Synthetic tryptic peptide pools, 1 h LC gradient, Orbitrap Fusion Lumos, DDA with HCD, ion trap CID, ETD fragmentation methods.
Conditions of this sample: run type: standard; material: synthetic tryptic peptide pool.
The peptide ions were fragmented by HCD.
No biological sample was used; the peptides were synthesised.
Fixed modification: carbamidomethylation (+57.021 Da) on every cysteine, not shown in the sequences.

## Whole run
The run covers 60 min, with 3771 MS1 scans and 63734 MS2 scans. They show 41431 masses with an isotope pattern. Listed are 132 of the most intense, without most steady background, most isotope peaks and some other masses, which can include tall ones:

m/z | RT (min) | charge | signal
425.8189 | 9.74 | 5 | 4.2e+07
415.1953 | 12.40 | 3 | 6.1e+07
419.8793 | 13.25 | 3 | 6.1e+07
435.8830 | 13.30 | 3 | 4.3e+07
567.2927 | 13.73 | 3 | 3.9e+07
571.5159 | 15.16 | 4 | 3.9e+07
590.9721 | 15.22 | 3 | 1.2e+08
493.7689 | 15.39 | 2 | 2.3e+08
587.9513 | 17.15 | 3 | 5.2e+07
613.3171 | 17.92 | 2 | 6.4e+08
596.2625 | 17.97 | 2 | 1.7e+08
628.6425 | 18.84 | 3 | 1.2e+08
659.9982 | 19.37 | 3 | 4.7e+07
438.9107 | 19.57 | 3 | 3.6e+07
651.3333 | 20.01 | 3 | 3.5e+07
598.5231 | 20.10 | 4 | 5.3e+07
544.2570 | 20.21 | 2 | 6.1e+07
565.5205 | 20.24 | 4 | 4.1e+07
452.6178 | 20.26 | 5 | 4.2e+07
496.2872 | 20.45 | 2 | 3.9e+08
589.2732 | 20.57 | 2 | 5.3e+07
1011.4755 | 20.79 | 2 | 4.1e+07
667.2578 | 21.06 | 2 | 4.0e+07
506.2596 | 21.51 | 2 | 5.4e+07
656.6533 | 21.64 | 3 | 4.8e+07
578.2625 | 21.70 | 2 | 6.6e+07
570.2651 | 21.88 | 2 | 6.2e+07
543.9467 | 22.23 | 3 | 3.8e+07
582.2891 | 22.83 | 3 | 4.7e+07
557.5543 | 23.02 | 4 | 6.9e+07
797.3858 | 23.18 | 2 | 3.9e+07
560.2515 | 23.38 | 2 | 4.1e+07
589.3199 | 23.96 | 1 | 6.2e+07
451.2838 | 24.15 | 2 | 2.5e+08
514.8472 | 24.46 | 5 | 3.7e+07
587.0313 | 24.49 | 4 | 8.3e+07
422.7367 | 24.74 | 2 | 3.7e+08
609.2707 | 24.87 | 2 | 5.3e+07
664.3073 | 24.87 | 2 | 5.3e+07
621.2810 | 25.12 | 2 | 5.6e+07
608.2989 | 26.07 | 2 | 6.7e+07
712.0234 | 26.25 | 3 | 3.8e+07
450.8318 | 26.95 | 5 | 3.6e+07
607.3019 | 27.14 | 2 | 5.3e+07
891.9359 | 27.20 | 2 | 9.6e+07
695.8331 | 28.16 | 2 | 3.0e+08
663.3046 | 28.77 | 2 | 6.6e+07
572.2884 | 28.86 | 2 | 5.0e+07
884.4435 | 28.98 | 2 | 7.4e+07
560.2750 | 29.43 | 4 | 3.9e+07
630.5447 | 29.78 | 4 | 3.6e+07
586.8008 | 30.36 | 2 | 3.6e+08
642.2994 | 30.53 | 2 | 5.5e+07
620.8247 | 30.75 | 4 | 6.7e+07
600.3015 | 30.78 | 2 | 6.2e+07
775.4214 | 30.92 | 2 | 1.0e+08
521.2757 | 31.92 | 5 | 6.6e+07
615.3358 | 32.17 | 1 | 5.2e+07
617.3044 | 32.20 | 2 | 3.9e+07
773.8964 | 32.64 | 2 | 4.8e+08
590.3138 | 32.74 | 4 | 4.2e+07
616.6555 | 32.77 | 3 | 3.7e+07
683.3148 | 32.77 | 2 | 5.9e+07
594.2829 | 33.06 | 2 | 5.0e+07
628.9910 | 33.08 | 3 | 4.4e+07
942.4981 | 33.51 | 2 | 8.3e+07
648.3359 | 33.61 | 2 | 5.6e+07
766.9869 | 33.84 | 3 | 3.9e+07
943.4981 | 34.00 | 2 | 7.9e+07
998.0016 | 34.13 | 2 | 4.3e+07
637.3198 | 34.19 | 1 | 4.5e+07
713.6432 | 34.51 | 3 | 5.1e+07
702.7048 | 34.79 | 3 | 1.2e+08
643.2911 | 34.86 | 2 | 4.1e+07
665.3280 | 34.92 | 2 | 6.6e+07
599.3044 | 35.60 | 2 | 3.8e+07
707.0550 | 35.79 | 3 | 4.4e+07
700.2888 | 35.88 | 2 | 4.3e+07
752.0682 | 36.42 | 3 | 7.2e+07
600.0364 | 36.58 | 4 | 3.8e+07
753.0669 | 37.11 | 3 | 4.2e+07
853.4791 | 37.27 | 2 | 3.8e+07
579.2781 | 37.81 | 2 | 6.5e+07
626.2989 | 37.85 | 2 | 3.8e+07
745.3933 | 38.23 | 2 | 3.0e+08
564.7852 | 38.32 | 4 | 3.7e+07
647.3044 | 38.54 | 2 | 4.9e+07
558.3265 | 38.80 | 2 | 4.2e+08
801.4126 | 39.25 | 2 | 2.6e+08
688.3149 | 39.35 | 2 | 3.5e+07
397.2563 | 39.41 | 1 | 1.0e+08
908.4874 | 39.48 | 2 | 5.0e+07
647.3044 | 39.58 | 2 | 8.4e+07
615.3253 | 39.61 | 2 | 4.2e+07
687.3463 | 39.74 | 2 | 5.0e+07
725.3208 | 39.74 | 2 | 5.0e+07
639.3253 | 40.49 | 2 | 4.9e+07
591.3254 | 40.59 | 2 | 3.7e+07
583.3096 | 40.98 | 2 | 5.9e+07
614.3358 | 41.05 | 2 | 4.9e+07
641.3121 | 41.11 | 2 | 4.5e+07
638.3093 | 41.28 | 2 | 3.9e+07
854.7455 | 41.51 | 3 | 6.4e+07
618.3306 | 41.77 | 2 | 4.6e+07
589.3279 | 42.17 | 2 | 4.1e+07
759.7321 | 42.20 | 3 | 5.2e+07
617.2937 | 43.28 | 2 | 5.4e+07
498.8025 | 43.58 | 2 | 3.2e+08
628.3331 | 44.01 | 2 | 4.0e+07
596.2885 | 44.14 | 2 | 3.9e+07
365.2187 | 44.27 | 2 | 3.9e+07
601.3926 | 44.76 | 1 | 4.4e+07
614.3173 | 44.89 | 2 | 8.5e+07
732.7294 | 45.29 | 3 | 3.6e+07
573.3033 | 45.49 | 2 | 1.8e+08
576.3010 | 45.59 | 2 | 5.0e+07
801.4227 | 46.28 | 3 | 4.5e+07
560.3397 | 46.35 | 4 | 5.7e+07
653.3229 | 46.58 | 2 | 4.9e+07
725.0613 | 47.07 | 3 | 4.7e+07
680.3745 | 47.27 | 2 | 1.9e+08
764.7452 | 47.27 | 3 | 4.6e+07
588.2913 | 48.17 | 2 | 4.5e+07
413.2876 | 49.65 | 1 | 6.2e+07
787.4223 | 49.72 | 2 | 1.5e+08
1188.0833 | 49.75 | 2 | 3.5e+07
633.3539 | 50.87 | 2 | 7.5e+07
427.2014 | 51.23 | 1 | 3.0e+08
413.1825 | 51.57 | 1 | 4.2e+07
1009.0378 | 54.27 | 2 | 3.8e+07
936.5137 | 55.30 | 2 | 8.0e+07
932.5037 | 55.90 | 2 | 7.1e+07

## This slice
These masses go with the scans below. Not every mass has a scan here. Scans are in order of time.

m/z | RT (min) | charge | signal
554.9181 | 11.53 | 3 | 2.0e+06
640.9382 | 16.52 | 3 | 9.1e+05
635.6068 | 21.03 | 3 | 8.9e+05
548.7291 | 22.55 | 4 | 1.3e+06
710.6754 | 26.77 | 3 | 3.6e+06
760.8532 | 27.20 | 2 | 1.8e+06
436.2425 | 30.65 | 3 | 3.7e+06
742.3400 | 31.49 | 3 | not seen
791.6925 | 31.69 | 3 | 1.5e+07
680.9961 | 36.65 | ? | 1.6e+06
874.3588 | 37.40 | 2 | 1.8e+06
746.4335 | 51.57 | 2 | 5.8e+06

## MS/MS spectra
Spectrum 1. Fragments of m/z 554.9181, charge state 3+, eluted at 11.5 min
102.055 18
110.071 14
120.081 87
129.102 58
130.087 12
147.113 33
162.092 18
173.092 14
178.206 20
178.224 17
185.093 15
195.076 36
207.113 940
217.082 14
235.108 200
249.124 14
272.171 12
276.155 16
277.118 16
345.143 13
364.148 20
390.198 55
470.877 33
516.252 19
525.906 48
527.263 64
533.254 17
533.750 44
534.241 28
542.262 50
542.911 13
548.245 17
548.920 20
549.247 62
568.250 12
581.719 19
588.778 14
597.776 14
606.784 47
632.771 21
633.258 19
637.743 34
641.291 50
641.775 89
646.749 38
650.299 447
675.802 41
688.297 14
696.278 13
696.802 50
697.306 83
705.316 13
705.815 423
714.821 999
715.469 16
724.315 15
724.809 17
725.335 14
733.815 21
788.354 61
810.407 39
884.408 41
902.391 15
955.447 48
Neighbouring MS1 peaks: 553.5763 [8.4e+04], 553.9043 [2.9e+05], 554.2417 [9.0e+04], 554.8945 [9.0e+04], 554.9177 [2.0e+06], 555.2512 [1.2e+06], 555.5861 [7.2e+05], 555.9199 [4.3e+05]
Peak identities: 102.06: imm E; 110.07: imm H; 120.08: imm F; 129.10: y1-H2O; 130.09: y1-NH3; 147.11: y1; 207.11: a2; 217.08: internal-ES; 235.11: b2; 249.12: internal-FE-CO; 276.16: y2; 277.12: internal-FE; 345.14: internal-SEQ; 364.15: b3; 390.20: y3; 525.91: y13³⁺; 533.25: y9-H2O²⁺; 533.75: y9-NH3²⁺; 542.26: y9²⁺; 597.78: y10-H2O²⁺; 606.78: y10²⁺; 641.29: y11-H2O²⁺; 650.30: y11²⁺; 705.82: y12-H2O²⁺; 714.82: y12²⁺; 788.35: y13²⁺
Ranking:
1) SFESEQANKDHNEK [very strong]

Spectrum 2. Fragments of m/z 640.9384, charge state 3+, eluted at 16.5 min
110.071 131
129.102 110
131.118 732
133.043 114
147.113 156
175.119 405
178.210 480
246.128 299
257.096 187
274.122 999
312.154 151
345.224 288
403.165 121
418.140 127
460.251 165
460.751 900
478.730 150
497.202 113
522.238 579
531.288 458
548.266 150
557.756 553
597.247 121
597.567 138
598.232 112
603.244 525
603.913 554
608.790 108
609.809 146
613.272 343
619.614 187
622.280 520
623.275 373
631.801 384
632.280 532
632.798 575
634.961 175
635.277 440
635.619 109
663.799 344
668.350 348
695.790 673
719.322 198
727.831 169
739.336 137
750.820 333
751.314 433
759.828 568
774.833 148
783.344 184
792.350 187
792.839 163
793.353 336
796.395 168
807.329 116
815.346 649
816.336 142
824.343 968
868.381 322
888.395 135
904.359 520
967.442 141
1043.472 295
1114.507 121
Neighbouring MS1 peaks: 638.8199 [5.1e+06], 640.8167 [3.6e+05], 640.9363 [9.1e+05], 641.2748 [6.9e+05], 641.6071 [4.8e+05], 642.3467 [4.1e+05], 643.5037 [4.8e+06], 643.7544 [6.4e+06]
Peak identities: 110.07: imm H; 133.04: imm C(cam); 175.12: y1; 246.13: a2; 274.12: b2; 345.22: y3; 403.17: b3; 418.14: internal-CEQ; 460.25: y4; 522.24: y9²⁺; 531.29: y5; 557.76: y10²⁺; 603.24: y15³⁺; 613.27: y11-H2O²⁺; 619.61: p-CH4SO³⁺; 622.28: y11²⁺; 668.35: y6; 727.83: y13-CH4SO²⁺; 750.82: y13-H2O²⁺; 751.31: y13-NH3²⁺; 759.83: y13²⁺; 792.35: y14-CH4SO²⁺; 792.84: y14-CH4SO²⁺ 13C; 815.35: y14-H2O²⁺; 824.34: y14²⁺; 904.36: y15²⁺; 1043.47: y9; 1114.51: y10
Ranking:
1) LCEQM(ox)EASCQHADVAR [very strong]

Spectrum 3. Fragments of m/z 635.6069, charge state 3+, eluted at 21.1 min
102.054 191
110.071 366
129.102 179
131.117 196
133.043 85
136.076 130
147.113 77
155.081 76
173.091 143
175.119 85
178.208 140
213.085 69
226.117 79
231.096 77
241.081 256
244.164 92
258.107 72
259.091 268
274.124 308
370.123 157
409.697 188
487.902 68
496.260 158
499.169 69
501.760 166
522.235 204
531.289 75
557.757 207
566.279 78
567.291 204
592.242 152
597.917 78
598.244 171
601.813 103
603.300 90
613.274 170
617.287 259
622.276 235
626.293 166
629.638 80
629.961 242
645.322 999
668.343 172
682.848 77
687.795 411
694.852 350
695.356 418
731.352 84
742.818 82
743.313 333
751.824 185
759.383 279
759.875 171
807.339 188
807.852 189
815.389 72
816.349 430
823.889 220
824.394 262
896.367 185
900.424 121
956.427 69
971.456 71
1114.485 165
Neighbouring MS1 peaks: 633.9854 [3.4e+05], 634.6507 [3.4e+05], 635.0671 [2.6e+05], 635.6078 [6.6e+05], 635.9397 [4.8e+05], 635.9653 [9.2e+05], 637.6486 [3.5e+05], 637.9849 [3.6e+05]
Against scan 2, this peptide measures about 15.99 Da lighter. Recurring here: that scan's b2, y1, y5, y6, y9²⁺, y10, y10²⁺ and y11²⁺. Moved by the same mass, divided by the ion's charge: that scan's y13²⁺ to 751.82, y14²⁺ to 816.35, y15²⁺ to 896.37, y15³⁺ to 597.92.
Peak identities: 102.05: imm E; 110.07: imm H; 133.04: imm C(cam); 175.12: y1; 274.12: b2; 522.24: y9²⁺; 531.29: y5; 557.76: y10²⁺; 597.92: y15³⁺; 613.27: y11-H2O²⁺; 622.28: y11²⁺; 668.34: y6; 687.80: y12²⁺; 742.82: y13-H2O²⁺; 743.31: y13-NH3²⁺; 751.82: y13²⁺; 807.34: y14-H2O²⁺; 807.85: y14-NH3²⁺; 816.35: y14²⁺; 896.37: y15²⁺; 956.43: y8; 1114.49: y10
Ranking:
1) LCEQMEASCQHADVAR [very strong]

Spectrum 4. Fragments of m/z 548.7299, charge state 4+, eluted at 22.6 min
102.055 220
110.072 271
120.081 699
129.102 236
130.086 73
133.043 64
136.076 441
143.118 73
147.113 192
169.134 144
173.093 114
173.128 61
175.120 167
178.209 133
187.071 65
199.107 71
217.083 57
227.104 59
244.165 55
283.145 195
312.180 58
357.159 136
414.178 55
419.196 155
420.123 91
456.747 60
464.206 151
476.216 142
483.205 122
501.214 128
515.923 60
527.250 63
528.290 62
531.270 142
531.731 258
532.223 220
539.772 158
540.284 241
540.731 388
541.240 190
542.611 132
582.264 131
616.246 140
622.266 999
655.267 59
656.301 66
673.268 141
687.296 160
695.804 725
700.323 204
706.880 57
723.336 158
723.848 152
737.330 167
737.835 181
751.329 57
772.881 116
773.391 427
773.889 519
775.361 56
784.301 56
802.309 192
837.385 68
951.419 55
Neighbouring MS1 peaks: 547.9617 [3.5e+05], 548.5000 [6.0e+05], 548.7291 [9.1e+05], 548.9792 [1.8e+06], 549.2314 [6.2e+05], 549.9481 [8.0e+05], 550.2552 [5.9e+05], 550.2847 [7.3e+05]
Peak identities: 102.06: imm E; 110.07: imm H; 120.08: imm F; 133.04: imm C(cam); 136.08: imm Y; 169.13: a2; 175.12: y1; 187.07: internal-GE; 312.18: y2; 357.16: b3; 414.18: b4; 419.20: y6²⁺; 420.12: internal-CGSD; 464.21: y10³⁺; 476.22: y7²⁺; 483.21: b5-H2O; 501.21: b5; 531.73: y8-H2O²⁺; 532.22: y8-NH3²⁺; 540.28: y4; 540.73: y8²⁺; 541.24: y8²⁺ 13C; 616.25: b6; 622.27: y9²⁺; 655.27: b7-H2O; 673.27: b7; 687.30: y10-NH3²⁺; 695.80: y10²⁺; 700.32: y5; 751.33: y11-H2O²⁺; 784.30: b8-H2O; 802.31: b8; 837.39: y6; 951.42: y7
Ranking:
1) PVCGSDGEFYENHCEVHR [very strong]

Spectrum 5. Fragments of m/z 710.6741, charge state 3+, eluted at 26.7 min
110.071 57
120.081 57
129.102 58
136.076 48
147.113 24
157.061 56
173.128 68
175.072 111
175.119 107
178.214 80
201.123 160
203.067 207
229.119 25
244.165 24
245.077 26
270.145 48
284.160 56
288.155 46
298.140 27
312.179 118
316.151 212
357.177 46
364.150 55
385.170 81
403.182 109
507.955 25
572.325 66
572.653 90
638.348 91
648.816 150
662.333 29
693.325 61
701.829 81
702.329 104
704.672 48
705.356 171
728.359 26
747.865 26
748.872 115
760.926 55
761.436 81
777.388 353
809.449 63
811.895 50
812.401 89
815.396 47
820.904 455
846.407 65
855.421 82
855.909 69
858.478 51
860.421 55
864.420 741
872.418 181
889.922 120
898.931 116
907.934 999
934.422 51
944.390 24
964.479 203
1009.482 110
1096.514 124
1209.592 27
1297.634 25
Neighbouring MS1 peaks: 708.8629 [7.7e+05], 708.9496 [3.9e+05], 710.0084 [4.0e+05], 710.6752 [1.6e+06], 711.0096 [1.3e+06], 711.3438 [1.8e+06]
Peak identities: 110.07: imm H; 157.06: internal-SS-H2O; 175.07: internal-SS; 175.12: y1; 201.12: a2; 229.12: b2; 288.16: a3; 298.14: b3-H2O; 312.18: y2; 316.15: b3; 385.17: b4-H2O; 403.18: b4; 648.82: y12²⁺; 701.83: b15²⁺; 702.33: b15²⁺ 13C; 704.67: p-H2O³⁺; 705.36: y13²⁺; 748.87: y14²⁺; 777.39: y15²⁺; 811.90: y16-H2O²⁺; 812.40: y16-H2O²⁺ 13C; 815.40: y7; 820.90: y16²⁺; 855.91: y17-NH3²⁺; 864.42: y17²⁺; 872.42: y8; 898.93: y18-H2O²⁺; 907.93: y18²⁺; 1009.48: y9; 1096.51: y10; 1209.59: y11
Ranking:
1) DLSSSSGSLSLSHGSSSLEHR [very strong]

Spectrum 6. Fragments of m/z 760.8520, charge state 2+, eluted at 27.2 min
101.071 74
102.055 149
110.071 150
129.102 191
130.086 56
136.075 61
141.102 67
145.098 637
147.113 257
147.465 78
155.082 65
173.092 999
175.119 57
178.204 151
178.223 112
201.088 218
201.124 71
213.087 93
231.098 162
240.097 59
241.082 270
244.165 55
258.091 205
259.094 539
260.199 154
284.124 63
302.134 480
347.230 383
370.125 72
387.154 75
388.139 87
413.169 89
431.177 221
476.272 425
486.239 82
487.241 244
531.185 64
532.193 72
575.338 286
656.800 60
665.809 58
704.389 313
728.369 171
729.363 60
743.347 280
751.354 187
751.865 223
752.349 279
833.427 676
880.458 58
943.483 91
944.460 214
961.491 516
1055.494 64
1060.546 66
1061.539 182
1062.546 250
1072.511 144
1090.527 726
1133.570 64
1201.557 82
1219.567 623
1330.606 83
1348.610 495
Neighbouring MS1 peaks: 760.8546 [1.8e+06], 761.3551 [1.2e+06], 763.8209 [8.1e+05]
Peak identities: 101.07: imm Q; 102.06: imm E; 129.10: y1-H2O; 130.09: y1-NH3; 145.10: a2; 147.11: y1; 155.08: b2-H2O; 173.09: b2; 201.09: internal-AE; 201.12: internal-SL; 231.10: internal-EE-CO; 241.08: internal-EE-H2O; 259.09: internal-EE; 260.20: y2; 284.12: b3-H2O; 302.13: b3; 347.23: y3; 370.13: internal-EEE-H2O; 387.15: internal-EEQ; 388.14: internal-EEE; 413.17: b4-H2O; 431.18: b4; 476.27: y4; 575.34: y5; 665.81: y11-H2O²⁺; 704.39: y6; 752.35: p-NH3²⁺; 833.43: y7; 943.48: y8-H2O; 944.46: y8-NH3; 961.49: y8; 1072.51: y9-H2O; 1090.53: y9; 1201.56: y10-H2O; 1219.57: y10; 1330.61: y11-H2O; 1348.61: y11
Ranking:
1) TAEEEQEEVESLK [very strong]

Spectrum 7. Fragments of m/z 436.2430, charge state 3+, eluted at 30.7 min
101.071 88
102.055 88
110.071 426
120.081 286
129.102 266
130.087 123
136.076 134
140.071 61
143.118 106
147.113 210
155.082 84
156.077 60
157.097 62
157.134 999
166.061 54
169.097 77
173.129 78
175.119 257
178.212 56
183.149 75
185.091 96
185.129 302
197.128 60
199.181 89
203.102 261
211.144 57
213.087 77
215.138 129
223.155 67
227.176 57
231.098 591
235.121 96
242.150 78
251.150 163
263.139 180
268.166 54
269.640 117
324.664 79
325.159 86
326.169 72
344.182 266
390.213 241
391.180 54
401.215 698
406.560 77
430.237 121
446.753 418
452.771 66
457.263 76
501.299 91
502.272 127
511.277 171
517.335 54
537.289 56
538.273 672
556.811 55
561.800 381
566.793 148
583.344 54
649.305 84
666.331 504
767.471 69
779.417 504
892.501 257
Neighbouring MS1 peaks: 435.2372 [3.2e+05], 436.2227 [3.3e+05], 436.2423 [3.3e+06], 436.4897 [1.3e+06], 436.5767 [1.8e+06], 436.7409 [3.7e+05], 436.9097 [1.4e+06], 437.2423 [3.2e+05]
Peak identities: 101.07: imm Q; 102.06: imm E; 110.07: imm H; 157.13: a2; 175.12: y1; 185.13: b2; 197.13: internal-LT-H2O; 199.18: internal-IL-CO; 203.10: internal-TE-CO; 213.09: internal-TE-H2O; 215.14: internal-LT; 227.18: internal-IL; 231.10: internal-TE; 235.12: internal-HP; 242.15: internal-LQ; 268.17: b3-H2O; 269.64: y4²⁺; 324.66: y5-H2O²⁺; 325.16: y5-NH3²⁺; 326.17: internal-LTE-H2O; 344.18: internal-LTE; 390.21: y6²⁺; 401.22: y3; 430.24: p-H2O³⁺; 446.75: y7²⁺; 457.26: internal-LTEI; 511.28: y8²⁺; 538.27: y4; 561.80: y9²⁺; 649.31: y5-NH3; 666.33: y5; 779.42: y6; 892.50: y7
Ranking:
1) ALTEILQHPER [very strong]

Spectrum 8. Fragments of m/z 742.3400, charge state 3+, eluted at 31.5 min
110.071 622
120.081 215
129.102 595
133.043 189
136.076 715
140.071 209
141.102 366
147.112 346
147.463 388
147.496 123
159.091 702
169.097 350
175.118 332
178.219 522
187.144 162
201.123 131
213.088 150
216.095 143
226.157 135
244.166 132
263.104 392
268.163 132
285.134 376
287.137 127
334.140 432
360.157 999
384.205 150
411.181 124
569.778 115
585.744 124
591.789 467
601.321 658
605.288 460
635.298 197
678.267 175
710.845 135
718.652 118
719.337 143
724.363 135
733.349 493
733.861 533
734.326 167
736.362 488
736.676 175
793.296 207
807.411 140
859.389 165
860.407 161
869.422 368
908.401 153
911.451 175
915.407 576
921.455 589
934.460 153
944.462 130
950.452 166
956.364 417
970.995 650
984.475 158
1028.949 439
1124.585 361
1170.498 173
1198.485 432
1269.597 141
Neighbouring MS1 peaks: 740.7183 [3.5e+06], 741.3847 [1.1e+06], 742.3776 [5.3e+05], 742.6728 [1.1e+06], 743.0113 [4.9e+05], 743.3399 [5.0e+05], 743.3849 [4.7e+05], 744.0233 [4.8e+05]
Peak identities: 110.07: imm H; 120.08: imm F; 129.10: y1-H2O; 133.04: imm C(cam); 136.08: imm Y; 147.11: y1; 263.10: b2; 334.14: b3; 569.78: b11-H2O²⁺; 585.74: y9²⁺; 635.30: y10²⁺; 678.27: y5; 736.68: p-NH3³⁺; 793.30: y6; 859.39: b8; 860.41: b8 13C; 956.36: y7; 1170.50: y9
Ranking:
1) FDAISHTSPVTLYDCHSM(ox)K [very strong]

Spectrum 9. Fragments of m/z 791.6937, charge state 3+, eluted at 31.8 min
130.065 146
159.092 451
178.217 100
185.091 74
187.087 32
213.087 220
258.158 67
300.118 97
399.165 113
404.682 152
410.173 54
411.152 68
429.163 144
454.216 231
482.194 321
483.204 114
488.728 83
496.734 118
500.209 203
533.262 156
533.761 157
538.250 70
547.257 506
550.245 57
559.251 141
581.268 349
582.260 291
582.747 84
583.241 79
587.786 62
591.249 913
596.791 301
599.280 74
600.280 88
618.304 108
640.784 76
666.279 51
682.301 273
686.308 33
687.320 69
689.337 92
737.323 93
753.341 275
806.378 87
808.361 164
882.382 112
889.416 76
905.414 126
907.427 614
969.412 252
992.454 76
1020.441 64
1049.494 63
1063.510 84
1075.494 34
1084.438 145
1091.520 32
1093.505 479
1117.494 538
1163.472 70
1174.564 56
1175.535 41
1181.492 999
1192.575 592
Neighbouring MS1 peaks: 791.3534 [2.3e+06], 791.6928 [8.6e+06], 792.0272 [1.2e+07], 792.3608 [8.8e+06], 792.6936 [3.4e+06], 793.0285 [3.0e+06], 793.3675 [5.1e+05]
Peak identities: 159.09: imm W; 185.09: internal-PS; 213.09: internal-PD; 258.16: y2-CH4SO; 300.12: internal-PDS; 404.68: b8²⁺; 429.16: internal-PDSE; 454.22: b9²⁺; 538.25: b10-H2O²⁺; 547.26: b10²⁺; 559.25: y10-CH4SO²⁺; 587.79: b11-H2O²⁺; 591.25: y10²⁺; 596.79: b11²⁺; 618.30: y5-CH4SO; 640.78: y11²⁺; 666.28: b6; 682.30: y5; 689.34: y6-CH4SO; 737.32: b7; 753.34: y6; 808.36: b8; 882.38: y7; 889.42: b9-H2O; 905.41: y8-CH4SO; 907.43: b9; 969.41: y8; 1020.44: y9-CH4SO; 1075.49: b10-H2O; 1084.44: y9; 1093.51: b10; 1117.49: y10-CH4SO; 1163.47: y10-H2O; 1174.56: b11-H2O; 1181.49: y10; 1192.58: b11
Ranking:
1) TPSNEHAAVWVPDSEATVCM(ox)R [very strong]

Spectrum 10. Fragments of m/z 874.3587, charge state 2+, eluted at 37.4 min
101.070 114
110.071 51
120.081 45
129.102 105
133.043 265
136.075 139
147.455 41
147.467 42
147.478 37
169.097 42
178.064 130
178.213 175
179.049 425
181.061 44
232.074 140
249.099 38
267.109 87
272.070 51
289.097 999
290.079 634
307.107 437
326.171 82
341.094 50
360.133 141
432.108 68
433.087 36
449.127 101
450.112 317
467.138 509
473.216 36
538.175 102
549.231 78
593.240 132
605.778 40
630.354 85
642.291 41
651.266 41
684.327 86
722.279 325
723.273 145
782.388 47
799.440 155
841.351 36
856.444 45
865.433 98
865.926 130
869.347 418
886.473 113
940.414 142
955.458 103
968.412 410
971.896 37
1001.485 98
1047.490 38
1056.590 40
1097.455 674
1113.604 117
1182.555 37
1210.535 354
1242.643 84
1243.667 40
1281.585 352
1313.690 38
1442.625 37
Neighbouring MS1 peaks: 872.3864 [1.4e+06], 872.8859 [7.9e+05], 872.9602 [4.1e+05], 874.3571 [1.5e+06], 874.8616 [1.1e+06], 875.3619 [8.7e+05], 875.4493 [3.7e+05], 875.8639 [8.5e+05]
Peak identities: 101.07: imm Q; 110.07: imm H; 120.08: imm F; 133.04: imm C(cam); 136.08: imm Y; 179.05: y1; 232.07: internal-AC; 249.10: internal-EH-H2O; 267.11: internal-EH; 289.10: y2-H2O; 290.08: y2-NH3; 307.11: y2; 360.13: internal-ACQ; 449.13: y3-H2O; 450.11: y3-NH3; 467.14: y3; 473.22: internal-LACQ; 538.18: y4; 549.23: b8²⁺; 593.24: b4; 605.78: b9²⁺; 651.27: y5; 722.28: b5; 723.27: b5 13C; 841.35: a6; 869.35: b6; 940.41: a7; 968.41: b7; 1097.46: b8; 1182.56: a9; 1210.54: b9; 1281.59: b10
Ranking:
1) YYEHEFVELACQC [very strong]

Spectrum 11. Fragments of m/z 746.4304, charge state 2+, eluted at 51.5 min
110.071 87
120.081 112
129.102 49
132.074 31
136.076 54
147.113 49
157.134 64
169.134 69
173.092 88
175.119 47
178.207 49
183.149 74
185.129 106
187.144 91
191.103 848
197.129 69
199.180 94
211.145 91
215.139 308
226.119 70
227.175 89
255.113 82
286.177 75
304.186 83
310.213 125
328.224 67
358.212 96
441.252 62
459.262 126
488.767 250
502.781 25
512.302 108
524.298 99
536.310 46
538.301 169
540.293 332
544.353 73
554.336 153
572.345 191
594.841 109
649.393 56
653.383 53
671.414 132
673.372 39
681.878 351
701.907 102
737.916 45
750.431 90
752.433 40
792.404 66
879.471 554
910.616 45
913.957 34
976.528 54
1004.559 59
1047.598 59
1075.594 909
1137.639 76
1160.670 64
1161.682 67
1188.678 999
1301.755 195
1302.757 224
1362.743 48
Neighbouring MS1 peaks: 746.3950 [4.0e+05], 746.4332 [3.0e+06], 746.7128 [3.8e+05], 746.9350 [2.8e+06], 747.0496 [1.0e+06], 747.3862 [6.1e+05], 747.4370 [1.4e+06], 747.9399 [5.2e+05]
Peak identities: 110.07: imm H; 120.08: imm F; 157.13: a2; 169.13: internal-PV-CO; 173.09: y2-H2O; 183.15: internal-PI-CO; 185.13: b2; 187.14: internal-IT-CO; 191.10: y2; 197.13: internal-PV; 199.18: internal-LI-CO; 211.15: internal-PI; 215.14: internal-IT; 227.18: internal-LI; 286.18: y3-H2O; 304.19: y3; 310.21: internal-PVL; 328.22: internal-LIT; 488.77: b9²⁺; 512.30: a5; 536.31: y10-H2O²⁺; 538.30: b10²⁺; 540.29: b5; 594.84: b11²⁺; 649.39: internal-PIEPVL; 701.91: b13²⁺; 737.92: p-NH3²⁺; 750.43: b7; 879.47: b8; 976.53: b9; 1047.60: a10; 1075.59: b10; 1160.67: a11; 1161.68: a11 13C; 1188.68: b11; 1301.76: b12; 1302.76: b12 13C
Ranking:
1) ALAFHPIEPVLITA [very strong]

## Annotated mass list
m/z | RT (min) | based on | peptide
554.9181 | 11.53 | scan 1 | SFESEQANKDHNEK
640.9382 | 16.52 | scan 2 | LCEQM(ox)EASCQHADVAR
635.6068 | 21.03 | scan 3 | LCEQMEASCQHADVAR
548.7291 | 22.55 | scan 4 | PVCGSDGEFYENHCEVHR
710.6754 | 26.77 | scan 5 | DLSSSSGSLSLSHGSSSLEHR
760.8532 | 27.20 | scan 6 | TAEEEQEEVESLK
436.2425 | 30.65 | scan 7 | ALTEILQHPER
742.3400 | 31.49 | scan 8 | FDAISHTSPVTLYDCHSM(ox)K
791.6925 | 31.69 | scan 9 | TPSNEHAAVWVPDSEATVCM(ox)R
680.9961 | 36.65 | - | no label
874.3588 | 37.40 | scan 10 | YYEHEFVELACQC
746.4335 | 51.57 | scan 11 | ALAFHPIEPVLITA